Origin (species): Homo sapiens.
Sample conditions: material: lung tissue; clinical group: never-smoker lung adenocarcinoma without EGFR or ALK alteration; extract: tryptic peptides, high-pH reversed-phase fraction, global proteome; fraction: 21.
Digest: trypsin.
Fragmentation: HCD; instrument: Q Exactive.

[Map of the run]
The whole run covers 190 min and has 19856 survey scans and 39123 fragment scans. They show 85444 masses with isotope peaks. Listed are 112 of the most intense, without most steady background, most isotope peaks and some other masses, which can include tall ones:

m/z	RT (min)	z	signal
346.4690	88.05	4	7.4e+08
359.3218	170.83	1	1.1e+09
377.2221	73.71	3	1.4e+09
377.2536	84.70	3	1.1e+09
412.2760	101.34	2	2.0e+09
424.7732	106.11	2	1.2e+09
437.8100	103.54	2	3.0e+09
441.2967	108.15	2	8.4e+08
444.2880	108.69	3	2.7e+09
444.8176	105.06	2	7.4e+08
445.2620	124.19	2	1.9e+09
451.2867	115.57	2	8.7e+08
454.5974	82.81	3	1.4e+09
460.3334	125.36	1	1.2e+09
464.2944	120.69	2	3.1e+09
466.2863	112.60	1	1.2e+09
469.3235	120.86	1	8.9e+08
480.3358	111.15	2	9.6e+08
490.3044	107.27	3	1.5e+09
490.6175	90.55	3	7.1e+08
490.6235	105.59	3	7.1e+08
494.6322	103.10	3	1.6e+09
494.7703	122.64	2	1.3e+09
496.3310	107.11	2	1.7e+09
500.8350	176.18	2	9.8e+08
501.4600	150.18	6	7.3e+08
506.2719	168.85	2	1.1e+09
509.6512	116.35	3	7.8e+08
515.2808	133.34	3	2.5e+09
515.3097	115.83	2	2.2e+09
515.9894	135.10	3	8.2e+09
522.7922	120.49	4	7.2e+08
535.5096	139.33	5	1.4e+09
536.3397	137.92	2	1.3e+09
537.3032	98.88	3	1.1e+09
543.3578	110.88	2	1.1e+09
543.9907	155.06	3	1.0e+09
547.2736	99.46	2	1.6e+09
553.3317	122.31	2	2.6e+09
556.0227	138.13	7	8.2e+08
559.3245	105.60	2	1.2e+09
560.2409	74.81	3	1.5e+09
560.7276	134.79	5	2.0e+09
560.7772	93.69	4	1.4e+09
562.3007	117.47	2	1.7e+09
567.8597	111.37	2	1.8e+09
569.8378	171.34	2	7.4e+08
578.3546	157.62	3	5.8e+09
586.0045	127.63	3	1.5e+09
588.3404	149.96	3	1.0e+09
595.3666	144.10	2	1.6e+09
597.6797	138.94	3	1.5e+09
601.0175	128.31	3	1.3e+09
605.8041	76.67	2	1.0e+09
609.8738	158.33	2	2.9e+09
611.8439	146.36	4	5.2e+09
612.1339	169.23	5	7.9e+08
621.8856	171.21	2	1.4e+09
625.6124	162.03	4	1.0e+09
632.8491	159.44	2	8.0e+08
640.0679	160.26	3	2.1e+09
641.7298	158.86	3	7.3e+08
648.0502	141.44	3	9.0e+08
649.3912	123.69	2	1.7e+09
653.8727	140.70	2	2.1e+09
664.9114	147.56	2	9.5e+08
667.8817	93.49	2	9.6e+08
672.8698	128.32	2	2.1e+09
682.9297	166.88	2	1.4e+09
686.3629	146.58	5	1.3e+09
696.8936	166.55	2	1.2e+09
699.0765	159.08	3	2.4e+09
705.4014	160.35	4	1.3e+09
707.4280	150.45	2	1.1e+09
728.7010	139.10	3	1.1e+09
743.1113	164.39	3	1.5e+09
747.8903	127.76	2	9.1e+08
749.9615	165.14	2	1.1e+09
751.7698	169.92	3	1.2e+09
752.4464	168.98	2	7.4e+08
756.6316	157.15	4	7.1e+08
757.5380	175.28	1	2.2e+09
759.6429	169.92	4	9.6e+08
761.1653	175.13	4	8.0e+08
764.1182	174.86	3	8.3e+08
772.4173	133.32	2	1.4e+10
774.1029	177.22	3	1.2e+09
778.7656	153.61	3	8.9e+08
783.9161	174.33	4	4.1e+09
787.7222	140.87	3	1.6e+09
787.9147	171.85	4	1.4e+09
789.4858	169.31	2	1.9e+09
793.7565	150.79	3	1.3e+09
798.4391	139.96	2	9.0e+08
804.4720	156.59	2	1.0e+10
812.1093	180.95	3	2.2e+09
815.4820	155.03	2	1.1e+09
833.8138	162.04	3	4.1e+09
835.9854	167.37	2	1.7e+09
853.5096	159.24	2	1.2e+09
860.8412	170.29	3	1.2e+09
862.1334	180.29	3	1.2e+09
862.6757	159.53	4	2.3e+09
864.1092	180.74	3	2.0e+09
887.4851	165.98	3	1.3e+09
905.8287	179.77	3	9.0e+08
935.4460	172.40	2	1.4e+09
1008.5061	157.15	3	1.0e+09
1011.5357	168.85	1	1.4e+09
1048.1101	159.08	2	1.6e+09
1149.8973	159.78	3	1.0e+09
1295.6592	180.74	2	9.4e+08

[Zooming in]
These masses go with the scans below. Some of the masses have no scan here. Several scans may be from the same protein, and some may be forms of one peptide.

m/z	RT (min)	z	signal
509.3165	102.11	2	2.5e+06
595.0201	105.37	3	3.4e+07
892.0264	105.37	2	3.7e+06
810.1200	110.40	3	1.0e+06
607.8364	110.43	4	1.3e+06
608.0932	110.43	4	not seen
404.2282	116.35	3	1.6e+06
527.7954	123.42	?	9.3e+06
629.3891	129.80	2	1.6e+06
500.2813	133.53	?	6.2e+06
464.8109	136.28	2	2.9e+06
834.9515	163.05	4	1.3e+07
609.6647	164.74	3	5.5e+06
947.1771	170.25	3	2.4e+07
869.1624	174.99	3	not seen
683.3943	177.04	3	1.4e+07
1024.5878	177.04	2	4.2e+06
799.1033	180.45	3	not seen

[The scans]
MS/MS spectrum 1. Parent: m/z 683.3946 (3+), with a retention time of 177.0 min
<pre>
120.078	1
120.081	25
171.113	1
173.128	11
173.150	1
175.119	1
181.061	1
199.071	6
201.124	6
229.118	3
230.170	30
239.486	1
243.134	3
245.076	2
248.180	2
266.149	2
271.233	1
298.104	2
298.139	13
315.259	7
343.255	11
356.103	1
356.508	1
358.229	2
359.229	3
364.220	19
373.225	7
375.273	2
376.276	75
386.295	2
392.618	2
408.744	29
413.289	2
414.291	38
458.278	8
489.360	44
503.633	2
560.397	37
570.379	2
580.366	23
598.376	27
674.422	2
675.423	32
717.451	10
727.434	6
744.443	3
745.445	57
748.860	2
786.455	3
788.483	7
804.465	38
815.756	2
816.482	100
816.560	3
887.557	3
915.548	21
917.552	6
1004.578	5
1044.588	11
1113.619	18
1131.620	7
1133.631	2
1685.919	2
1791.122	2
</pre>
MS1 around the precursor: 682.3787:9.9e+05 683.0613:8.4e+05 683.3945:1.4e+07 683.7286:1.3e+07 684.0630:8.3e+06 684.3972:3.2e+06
Potential peptides: {"[TMT6plex]-IAPSFAVESIEDALK[TMT6plex]": "99%"}
Protein: Carbamoyl-phosphate synthase [ammonia], mitochondrial (CPS1, P31327)
Peak labels: 376.28 y1; 489.36 y2; 560.40 y3; 675.42 y4; 804.47 y5; 917.55 y6; 1004.58 y7; 1133.63 y8; 343.26 b1; 414.29 b2; 598.38 b4; 745.45 b5; 816.48 b6; 915.55 b7; 1044.59 b8; 1131.62 b9; 786.46 y5-H2O; 580.37 b4-H2O; 727.43 b5-H2O; 1113.62 b9-H2O; 315.26 a1; 386.30 a2; 570.38 a4; 717.45 a5; 788.48 a6; 887.56 a7; 171.11 AV internal; 173.13 SI-CO internal; 201.12 SI internal; 229.12 VE internal; 243.13 IE internal; 245.08 ED internal; 120.08 F immonium; 230.17 intact tag

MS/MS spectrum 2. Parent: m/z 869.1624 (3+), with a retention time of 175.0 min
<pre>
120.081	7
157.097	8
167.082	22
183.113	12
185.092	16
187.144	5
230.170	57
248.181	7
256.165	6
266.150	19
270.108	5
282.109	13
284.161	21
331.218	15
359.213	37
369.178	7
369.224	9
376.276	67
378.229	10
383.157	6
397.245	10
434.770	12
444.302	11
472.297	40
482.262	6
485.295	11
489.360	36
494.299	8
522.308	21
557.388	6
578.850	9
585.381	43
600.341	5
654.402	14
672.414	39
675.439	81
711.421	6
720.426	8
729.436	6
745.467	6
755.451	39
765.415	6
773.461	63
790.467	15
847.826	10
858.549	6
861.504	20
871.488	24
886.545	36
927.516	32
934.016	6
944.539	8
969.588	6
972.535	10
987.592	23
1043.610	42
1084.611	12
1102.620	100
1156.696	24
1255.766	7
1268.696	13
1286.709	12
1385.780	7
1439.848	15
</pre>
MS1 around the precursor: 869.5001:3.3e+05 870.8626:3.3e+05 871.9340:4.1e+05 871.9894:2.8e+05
Potential peptides: {"[TMT6plex]-ELLSTITDPSVIVM[Oxidation]ADWLK[TMT6plex]": "90%"}
Protein: Oxysterol-binding protein-related protein 8 (OSBPL8, Q9BZF1)
Peak labels: 376.28 y1; 489.36 y2; 675.44 y3; 790.47 y4; 861.50 y5; 359.21 b1; 472.30 b2; 585.38 b3; 672.41 b4; 773.46 b5; 886.55 b6; 987.59 b7; 1102.62 b8; 1286.71 b10; 1385.78 b11; 944.54 y6-CH4SO; 1043.61 y7-CH4SO; 1156.70 y8-CH4SO; 1255.77 y9-CH4SO; 1439.85 y11-CH4SO; 654.40 b4-H2O; 755.45 b5-H2O; 969.59 b7-H2O; 1084.61 b8-H2O; 1268.70 b10-H2O; 331.22 a1; 444.30 a2; 557.39 a3; 745.47 a5; 858.55 a6; 847.83 precursor-CH4SO+++; 157.10 PS-CO internal; 167.08 PS-H2O internal; 185.09 PS internal; 266.15 PSV-H2O internal; 284.16 PSV internal; 397.25 PSVI internal; 230.17 intact tag

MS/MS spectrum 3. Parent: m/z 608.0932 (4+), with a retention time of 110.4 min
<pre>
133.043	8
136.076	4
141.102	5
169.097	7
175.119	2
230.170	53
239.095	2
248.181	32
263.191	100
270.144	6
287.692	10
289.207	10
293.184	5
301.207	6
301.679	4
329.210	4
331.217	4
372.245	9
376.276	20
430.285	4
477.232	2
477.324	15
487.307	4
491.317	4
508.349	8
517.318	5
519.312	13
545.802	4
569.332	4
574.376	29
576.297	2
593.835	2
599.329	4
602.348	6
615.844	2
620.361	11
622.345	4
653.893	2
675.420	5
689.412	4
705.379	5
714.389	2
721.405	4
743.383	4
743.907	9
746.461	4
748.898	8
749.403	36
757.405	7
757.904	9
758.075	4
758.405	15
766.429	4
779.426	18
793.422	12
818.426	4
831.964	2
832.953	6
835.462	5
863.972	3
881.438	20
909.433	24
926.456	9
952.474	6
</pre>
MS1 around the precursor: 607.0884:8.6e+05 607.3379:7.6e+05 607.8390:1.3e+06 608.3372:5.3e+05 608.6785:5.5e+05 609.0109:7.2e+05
Potential peptides: {"[TMT6plex]-TVSPSTIRDGPSSAPATPTK[TMT6plex] as its M+1 isotope": "99%"}
Protein: Deubiquitinating protein VCPIP1 (VCPIP1, Q96JH7)
Peak labels: 376.28 y1; 477.32 y2; 574.38 y3; 287.69 y3++; 675.42 y4; 746.46 y5; 757.41 y13++; 331.22 b1; 430.29 b2; 517.32 b3; 593.84 b9++; 622.35 b10++; 714.39 b12++; 757.90 b13++; 793.42 b14++; 329.21 y4-H2O++; 705.38 b12-H2O++; 748.90 b13-H2O++; 270.14 PAT internal; 230.17 intact tag; 749.40 b13-H2O++ M+1; 758.41 b13++ M+1

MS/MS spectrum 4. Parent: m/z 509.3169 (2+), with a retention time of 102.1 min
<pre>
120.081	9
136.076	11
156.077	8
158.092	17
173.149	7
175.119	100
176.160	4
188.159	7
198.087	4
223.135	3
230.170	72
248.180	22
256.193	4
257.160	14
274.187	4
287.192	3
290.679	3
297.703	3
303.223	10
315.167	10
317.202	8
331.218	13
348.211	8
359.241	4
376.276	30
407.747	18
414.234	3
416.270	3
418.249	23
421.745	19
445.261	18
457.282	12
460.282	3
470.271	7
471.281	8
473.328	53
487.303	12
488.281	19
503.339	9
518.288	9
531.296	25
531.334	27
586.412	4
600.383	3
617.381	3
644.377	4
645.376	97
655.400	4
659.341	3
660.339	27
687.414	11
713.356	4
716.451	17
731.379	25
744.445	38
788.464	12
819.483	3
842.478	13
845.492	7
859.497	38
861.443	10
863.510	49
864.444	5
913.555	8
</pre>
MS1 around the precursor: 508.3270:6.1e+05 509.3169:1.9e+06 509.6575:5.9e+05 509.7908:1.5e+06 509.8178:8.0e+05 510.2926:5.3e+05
Potential peptides: {"[TMT6plex]-TSINVVR": "60%", "[TMT6plex]-TSLNVVR": "35%"}
Protein: Carbamoyl-phosphate synthase [ammonia], mitochondrial (CPS1, P31327) (or a close relative)
Peak labels (best match): 175.12 y1; 274.19 y2; 487.30 y4; 600.38 y5; 687.41 y6; 331.22 b1; 418.25 b2; 531.33 b3; 645.38 b4; 744.45 b5; 158.09 y1-NH3; 257.16 y2-NH3; 470.27 y4-NH3; 303.22 a1; 503.34 a3; 617.38 a4; 716.45 a5; 315.17 SIN internal; 414.23 SINV internal; 230.17 intact tag

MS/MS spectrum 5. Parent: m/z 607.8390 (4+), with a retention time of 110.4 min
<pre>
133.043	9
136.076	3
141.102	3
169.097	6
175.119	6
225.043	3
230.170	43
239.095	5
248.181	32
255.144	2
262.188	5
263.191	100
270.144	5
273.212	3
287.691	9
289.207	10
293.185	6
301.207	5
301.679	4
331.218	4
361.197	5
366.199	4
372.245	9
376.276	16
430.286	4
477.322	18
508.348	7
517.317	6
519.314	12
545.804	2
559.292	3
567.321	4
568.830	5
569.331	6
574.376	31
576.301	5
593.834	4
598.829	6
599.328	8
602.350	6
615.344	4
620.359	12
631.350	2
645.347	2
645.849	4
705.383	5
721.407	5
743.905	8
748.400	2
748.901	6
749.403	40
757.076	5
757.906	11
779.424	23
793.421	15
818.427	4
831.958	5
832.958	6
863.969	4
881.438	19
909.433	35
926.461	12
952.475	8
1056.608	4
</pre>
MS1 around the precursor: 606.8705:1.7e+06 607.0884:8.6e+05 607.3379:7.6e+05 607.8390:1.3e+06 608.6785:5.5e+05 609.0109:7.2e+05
Potential peptides: {"[TMT6plex]-TVSPSTIRDGPSSAPATPTK[TMT6plex]": "90%"}
Protein: Deubiquitinating protein VCPIP1 (VCPIP1, Q96JH7)
Peak labels: 376.28 y1; 477.32 y2; 574.38 y3; 287.69 y3++; 331.22 b1; 430.29 b2; 517.32 b3; 593.83 b9++; 757.91 b13++; 793.42 b14++; 748.40 y13-H2O++; 705.38 b12-H2O++; 748.90 b13-H2O++; 270.14 PAT internal; 230.17 intact tag

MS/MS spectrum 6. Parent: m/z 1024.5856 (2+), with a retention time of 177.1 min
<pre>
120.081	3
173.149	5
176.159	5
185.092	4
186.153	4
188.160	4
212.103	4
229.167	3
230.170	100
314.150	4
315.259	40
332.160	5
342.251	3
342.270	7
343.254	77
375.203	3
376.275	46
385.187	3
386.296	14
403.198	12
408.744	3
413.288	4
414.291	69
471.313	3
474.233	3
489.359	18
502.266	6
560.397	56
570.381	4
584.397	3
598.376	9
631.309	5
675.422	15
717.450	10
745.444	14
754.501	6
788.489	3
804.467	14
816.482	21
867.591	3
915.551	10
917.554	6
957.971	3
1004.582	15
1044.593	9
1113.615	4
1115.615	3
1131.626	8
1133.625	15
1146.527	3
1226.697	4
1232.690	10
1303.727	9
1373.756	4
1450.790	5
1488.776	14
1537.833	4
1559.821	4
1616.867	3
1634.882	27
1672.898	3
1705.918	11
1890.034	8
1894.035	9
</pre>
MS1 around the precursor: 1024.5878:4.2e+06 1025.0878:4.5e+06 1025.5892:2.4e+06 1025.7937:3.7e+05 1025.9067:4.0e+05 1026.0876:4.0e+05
Same neutral mass as scan 1, at another charge and at about the same time. The peaks in common include scan 1's y1, y2, y3, y4, y5, y6, y7 and y8.
Potential peptides: {"[TMT6plex]-IAPSFAVESIEDALK[TMT6plex]": "99%"}
Protein: Carbamoyl-phosphate synthase [ammonia], mitochondrial (CPS1, P31327)
Peak labels: 376.28 y1; 489.36 y2; 560.40 y3; 675.42 y4; 804.47 y5; 917.55 y6; 1004.58 y7; 1133.63 y8; 1232.69 y9; 1303.73 y10; 1450.79 y11; 1537.83 y12; 1634.88 y13; 1705.92 y14; 343.25 b1; 414.29 b2; 598.38 b4; 745.44 b5; 816.48 b6; 915.55 b7; 1044.59 b8; 1131.63 b9; 1373.76 b11; 1488.78 b12; 1559.82 b13; 1672.90 b14; 1115.62 y8-H2O; 1616.87 y13-H2O; 1113.62 b9-H2O; 1226.70 b10-H2O; 315.26 a1; 386.30 a2; 570.38 a4; 717.45 a5; 788.49 a6; 185.09 PS internal; 314.15 PSF-H2O internal; 332.16 PSF internal; 403.20 APSF internal; 502.27 PSFAV internal; 631.31 PSFAVE internal; 120.08 F immonium; 230.17 intact tag

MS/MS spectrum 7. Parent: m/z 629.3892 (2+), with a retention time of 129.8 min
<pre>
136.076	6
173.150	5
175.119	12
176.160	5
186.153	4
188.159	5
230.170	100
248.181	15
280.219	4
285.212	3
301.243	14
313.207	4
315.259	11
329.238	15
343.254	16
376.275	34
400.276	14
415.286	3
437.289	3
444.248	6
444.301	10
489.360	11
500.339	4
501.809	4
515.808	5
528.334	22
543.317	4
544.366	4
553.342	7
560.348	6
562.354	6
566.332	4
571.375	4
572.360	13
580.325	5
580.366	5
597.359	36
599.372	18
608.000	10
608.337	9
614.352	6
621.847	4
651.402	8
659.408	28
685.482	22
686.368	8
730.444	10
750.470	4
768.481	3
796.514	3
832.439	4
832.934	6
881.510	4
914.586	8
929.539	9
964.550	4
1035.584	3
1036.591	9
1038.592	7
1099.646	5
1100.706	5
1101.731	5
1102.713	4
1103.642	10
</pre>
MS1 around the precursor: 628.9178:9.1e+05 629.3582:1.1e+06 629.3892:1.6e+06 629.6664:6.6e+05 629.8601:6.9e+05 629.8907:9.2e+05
Potential peptides: {"[TMT6plex]-VAQAPWK[TMT6plex]": "99%"}
Protein: Carbamoyl-phosphate synthase [ammonia], mitochondrial (CPS1, P31327)
Peak labels: 376.28 y1; 562.35 y2; 659.41 y3; 730.44 y4; 929.54 y6; 329.24 b1; 400.28 b2; 528.33 b3; 599.37 b4; 301.24 a1; 500.34 a3; 571.38 a4; 230.17 intact tag
Another precursor seems to contribute: [TMT6plex]-ITQPVLK[TMT6plex] (2+), giving 444.30 b2; 489.36 y2; 572.36 b3; 685.48 y4; 768.48 b5; 914.59 y6

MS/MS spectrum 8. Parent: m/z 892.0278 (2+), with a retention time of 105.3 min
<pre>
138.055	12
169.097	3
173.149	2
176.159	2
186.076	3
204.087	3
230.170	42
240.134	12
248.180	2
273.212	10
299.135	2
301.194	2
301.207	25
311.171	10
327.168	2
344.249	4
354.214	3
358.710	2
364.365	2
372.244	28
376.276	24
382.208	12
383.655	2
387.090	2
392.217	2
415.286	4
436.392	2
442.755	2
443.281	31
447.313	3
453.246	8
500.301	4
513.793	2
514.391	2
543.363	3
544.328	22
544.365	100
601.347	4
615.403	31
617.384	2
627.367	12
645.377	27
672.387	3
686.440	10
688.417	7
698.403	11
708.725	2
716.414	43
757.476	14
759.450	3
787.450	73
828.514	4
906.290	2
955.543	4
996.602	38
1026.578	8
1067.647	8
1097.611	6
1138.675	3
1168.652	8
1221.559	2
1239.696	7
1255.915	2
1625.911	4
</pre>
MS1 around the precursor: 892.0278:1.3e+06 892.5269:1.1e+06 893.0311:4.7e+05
Potential peptides: {"[TMT6plex]-AAATTAAPAAAAAPAK[TMT6plex]": "99%"}
Protein: Large ribosomal subunit protein uL10 (RPLP0, P05388)
Peak labels: 376.28 y1; 447.31 y2; 544.37 y3; 615.40 y4; 686.44 y5; 757.48 y6; 828.51 y7; 996.60 y9; 1067.65 y10; 1138.68 y11; 301.21 b1; 372.24 b2; 443.28 b3; 544.33 b4; 645.38 b5; 716.41 b6; 787.45 b7; 955.54 b9; 1026.58 b10; 1097.61 b11; 1168.65 b12; 1239.70 b13; 627.37 b5-H2O; 698.40 b6-H2O; 273.21 a1; 344.25 a2; 415.29 a3; 617.38 a5; 688.42 a6; 169.10 AP internal; 240.13 AAP internal; 311.17 AAPA internal; 382.21 PAAAA internal; 453.25 PAAAAA internal; 230.17 intact tag

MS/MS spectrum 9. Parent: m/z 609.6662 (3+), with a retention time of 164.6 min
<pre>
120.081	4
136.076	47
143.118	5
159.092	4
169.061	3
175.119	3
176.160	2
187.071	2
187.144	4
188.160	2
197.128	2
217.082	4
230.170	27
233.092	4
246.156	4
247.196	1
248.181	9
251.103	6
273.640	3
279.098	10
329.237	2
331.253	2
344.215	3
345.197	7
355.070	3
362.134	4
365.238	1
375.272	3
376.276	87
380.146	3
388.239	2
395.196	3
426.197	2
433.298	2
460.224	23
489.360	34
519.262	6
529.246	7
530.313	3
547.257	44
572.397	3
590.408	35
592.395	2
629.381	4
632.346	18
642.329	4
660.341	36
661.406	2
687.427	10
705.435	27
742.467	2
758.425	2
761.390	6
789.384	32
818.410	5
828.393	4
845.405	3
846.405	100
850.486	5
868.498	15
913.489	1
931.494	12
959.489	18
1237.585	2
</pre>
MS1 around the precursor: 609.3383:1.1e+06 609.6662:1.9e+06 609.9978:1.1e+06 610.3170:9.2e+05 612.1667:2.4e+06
Potential peptides: {"[TMT6plex]-DDSIEGIYDTLK[TMT6plex]": "99%"}
Protein: Ribonucleoside-diphosphate reductase large subunit (RRM1, P23921)
Peak labels: 376.28 y1; 489.36 y2; 590.41 y3; 705.44 y4; 868.50 y5; 345.20 b1; 460.22 b2; 547.26 b3; 660.34 b4; 789.38 b5; 846.41 b6; 959.49 b7; 1237.59 b9; 572.40 y3-H2O; 687.43 y4-H2O; 344.22 y4-H2O++; 850.49 y5-H2O; 529.25 b3-H2O; 642.33 b4-H2O; 828.39 b6-H2O; 519.26 a3; 632.35 a4; 761.39 a5; 818.41 a6; 931.49 a7; 169.06 EG-H2O internal; 187.07 EG internal; 217.08 DT internal; 251.10 YD-CO internal; 279.10 YD internal; 362.13 YDT-H2O internal; 380.15 YDT internal; 136.08 Y immonium; 230.17 intact tag

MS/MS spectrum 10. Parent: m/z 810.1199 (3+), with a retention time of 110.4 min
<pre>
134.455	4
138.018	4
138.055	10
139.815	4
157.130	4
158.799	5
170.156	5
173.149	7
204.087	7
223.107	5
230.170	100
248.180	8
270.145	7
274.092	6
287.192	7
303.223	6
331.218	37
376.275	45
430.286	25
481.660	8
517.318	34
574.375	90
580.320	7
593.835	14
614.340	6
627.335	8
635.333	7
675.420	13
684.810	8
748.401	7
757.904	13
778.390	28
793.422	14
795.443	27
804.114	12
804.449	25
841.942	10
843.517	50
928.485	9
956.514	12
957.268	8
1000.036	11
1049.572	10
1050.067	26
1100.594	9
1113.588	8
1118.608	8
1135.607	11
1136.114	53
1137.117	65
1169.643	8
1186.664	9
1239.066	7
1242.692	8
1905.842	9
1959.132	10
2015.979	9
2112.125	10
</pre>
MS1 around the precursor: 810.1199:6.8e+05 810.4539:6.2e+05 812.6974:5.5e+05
Same neutral mass as scan 5, in a different charge state and at about the same time. Shared peaks include that scan's b1, b2, b3, b9++, b13++, b14++, y1 and y3.
Potential peptides: {"[TMT6plex]-TVSPSTIRDGPSSAPATPTK[TMT6plex]": "99%"}
Protein: Deubiquitinating protein VCPIP1 (VCPIP1, Q96JH7)
Peak labels: 376.28 y1; 574.38 y3; 675.42 y4; 843.52 y6; 1242.69 y11; 956.51 y17++; 1000.04 y18++; 1049.57 y19++; 331.22 b1; 430.29 b2; 517.32 b3; 1186.66 b9; 593.84 b9++; 757.90 b13++; 793.42 b14++; 841.94 b15++; 748.40 y13-H2O++; 1169.64 b9-NH3; 303.22 a1; 804.11 precursor-H2O+++; 804.45 precursor-NH3+++; 270.15 PAT internal; 230.17 intact tag

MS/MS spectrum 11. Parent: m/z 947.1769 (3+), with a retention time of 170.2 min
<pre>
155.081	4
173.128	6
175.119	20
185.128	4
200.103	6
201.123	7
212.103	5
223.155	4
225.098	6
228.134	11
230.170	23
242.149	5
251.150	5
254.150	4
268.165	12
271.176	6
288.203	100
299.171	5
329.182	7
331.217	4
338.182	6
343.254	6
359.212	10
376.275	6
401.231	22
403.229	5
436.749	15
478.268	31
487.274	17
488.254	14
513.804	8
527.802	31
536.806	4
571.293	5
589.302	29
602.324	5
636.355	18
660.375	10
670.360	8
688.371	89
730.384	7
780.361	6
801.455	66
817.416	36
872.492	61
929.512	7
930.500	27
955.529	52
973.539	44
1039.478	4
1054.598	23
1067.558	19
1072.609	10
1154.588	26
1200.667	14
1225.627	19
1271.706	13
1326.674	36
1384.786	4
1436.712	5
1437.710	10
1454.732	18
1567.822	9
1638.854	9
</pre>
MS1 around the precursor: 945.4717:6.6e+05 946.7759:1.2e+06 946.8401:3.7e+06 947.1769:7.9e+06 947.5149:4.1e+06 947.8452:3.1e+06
Potential peptides: not identified

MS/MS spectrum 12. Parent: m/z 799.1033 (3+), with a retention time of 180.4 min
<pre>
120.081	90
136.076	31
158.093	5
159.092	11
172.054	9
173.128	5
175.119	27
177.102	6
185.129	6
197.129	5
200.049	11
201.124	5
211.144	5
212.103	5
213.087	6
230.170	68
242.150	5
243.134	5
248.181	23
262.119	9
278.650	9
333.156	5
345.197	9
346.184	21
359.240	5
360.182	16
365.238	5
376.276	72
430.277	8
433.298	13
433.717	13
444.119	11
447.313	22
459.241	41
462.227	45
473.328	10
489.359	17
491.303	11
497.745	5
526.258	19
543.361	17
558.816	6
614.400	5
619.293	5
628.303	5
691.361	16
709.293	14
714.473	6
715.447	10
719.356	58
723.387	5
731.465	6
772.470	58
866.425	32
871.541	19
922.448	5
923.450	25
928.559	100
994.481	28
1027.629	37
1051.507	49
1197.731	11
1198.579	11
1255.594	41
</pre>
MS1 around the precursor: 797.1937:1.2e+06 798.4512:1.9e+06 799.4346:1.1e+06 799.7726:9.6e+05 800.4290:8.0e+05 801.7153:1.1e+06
Potential peptides: {"[TMT6plex]-DNPYFGAGFGLVGVGTALALAR": "99%"}
Protein: Mitochondrial chaperone BCS1 (BCS1L, Q9Y276)
Peak labels: 175.12 y1; 359.24 y3; 430.28 y4; 543.36 y5; 614.40 y6; 715.45 y7; 772.47 y8; 871.54 y9; 928.56 y10; 1027.63 y11; 1197.73 y13; 345.20 b1; 459.24 b2; 719.36 b4; 866.43 b5; 923.45 b6; 994.48 b7; 1051.51 b8; 1198.58 b9; 1255.59 b10; 158.09 y1-NH3; 691.36 a4; 185.13 AL internal; 212.10 NP internal; 262.12 GFG internal; 333.16 FGAG internal; 120.08 F immonium; 136.08 Y immonium; 230.17 intact tag

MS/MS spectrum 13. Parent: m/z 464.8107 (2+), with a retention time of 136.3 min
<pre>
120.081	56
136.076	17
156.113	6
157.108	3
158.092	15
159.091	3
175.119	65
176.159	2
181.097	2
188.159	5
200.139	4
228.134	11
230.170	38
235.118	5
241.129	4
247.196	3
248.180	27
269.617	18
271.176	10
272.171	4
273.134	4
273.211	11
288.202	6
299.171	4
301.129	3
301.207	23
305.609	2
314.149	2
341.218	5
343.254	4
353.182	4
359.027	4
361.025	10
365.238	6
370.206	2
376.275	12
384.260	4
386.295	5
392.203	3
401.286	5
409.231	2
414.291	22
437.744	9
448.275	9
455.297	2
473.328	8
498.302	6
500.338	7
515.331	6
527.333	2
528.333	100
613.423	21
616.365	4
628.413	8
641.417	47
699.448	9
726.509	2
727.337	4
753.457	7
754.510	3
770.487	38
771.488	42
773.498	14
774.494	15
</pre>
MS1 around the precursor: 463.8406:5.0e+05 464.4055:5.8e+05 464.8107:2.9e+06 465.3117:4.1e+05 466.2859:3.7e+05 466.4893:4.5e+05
Potential peptides: {"[TMT6plex]-ALGGLLR": "90%"}
Protein: N-terminal EF-hand calcium-binding protein 2 (NECAB2, Q7Z6G3)
Peak labels: 175.12 y1; 288.20 y2; 401.29 y3; 515.33 y5; 628.41 y6; 301.21 b1; 414.29 b2; 528.33 b4; 641.42 b5; 157.11 y1-H2O; 158.09 y1-NH3; 271.18 y2-NH3; 384.26 y3-NH3; 498.30 y5-NH3; 273.21 a1; 386.30 a2; 500.34 a4; 613.42 a5; 228.13 LGG internal; 341.22 LGGL internal; 230.17 intact tag

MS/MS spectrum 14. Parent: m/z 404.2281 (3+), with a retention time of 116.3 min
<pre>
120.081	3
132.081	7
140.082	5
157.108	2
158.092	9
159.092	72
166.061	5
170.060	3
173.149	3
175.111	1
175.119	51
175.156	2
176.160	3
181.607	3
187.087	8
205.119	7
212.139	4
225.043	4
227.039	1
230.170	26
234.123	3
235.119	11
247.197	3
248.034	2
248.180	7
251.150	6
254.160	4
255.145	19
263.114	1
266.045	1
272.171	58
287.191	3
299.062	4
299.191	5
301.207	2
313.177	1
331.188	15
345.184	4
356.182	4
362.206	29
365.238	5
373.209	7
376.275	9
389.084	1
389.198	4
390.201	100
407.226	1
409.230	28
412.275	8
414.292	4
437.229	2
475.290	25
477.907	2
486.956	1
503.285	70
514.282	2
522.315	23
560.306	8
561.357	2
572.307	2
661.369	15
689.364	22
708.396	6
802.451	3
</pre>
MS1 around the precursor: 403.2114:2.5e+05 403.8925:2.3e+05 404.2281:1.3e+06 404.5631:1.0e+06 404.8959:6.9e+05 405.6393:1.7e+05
Potential peptides: {"[TMT6plex]-C[Carbamidomethyl]LWIHPR": "99%"}
Protein: Oxysterol-binding protein-related protein 8 (OSBPL8, Q9BZF1)
Peak labels: 175.12 y1; 272.17 y2; 409.23 y3; 205.12 y3++; 522.32 y4; 708.40 y5; 390.20 b1; 503.29 b2; 689.36 b3; 802.45 b4; 157.11 y1-H2O; 158.09 y1-NH3; 254.16 y2-H2O; 255.15 y2-NH3; 362.21 a1; 475.29 a2; 661.37 a3; 235.12 HP internal; 251.15 IH internal; 437.23 WIH internal; 159.09 W immonium; 230.17 intact tag

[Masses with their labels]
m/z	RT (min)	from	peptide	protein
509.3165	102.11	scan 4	[TMT6plex]-TSINVVR (I or L uncertain)	CPS1 (or a close relative)
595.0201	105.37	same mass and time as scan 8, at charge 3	[TMT6plex]-AAATTAAPAAAAAPAK[TMT6plex]	RPLP0
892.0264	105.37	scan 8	[TMT6plex]-AAATTAAPAAAAAPAK[TMT6plex]	RPLP0
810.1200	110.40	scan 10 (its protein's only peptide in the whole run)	[TMT6plex]-TVSPSTIRDGPSSAPATPTK[TMT6plex]	VCPIP1 (rests on one peptide)
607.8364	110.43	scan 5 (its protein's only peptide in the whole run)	[TMT6plex]-TVSPSTIRDGPSSAPATPTK[TMT6plex]	VCPIP1 (rests on one peptide)
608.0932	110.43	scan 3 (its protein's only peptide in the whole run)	[TMT6plex]-TVSPSTIRDGPSSAPATPTK[TMT6plex] as its M+1 isotope	VCPIP1 (rests on one peptide)
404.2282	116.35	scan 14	[TMT6plex]-C[Carbamidomethyl]LWIHPR	OSBPL8
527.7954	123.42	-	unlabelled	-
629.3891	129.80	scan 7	[TMT6plex]-VAQAPWK[TMT6plex]	CPS1
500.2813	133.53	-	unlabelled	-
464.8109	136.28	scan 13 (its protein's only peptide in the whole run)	[TMT6plex]-ALGGLLR	NECAB2 (rests on one peptide)
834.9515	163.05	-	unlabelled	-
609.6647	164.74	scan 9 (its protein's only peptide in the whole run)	[TMT6plex]-DDSIEGIYDTLK[TMT6plex]	RRM1 (rests on one peptide)
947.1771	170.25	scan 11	unlabelled	-
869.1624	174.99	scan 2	[TMT6plex]-ELLSTITDPSVIVM[Oxidation]ADWLK[TMT6plex]	OSBPL8
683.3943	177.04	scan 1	[TMT6plex]-IAPSFAVESIEDALK[TMT6plex]	CPS1
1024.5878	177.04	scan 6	[TMT6plex]-IAPSFAVESIEDALK[TMT6plex]	CPS1
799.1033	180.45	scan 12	[TMT6plex]-DNPYFGAGFGLVGVGTALALAR	BCS1L

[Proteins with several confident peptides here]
- Scans 1, 4, 6 and 7: 3 peptides of Carbamoyl-phosphate synthase [ammonia], mitochondrial (CPS1, P31327). These scans cover residues 561-575, 683-689 and 1101-1107 of its 1500 residues. 1 of the peptides could also come from a close relative.
- Scans 2 and 14: 2 peptides of Oxysterol-binding protein-related protein 8 (OSBPL8, Q9BZF1). These scans cover residues 138-156 and 494-500 of its 889 residues.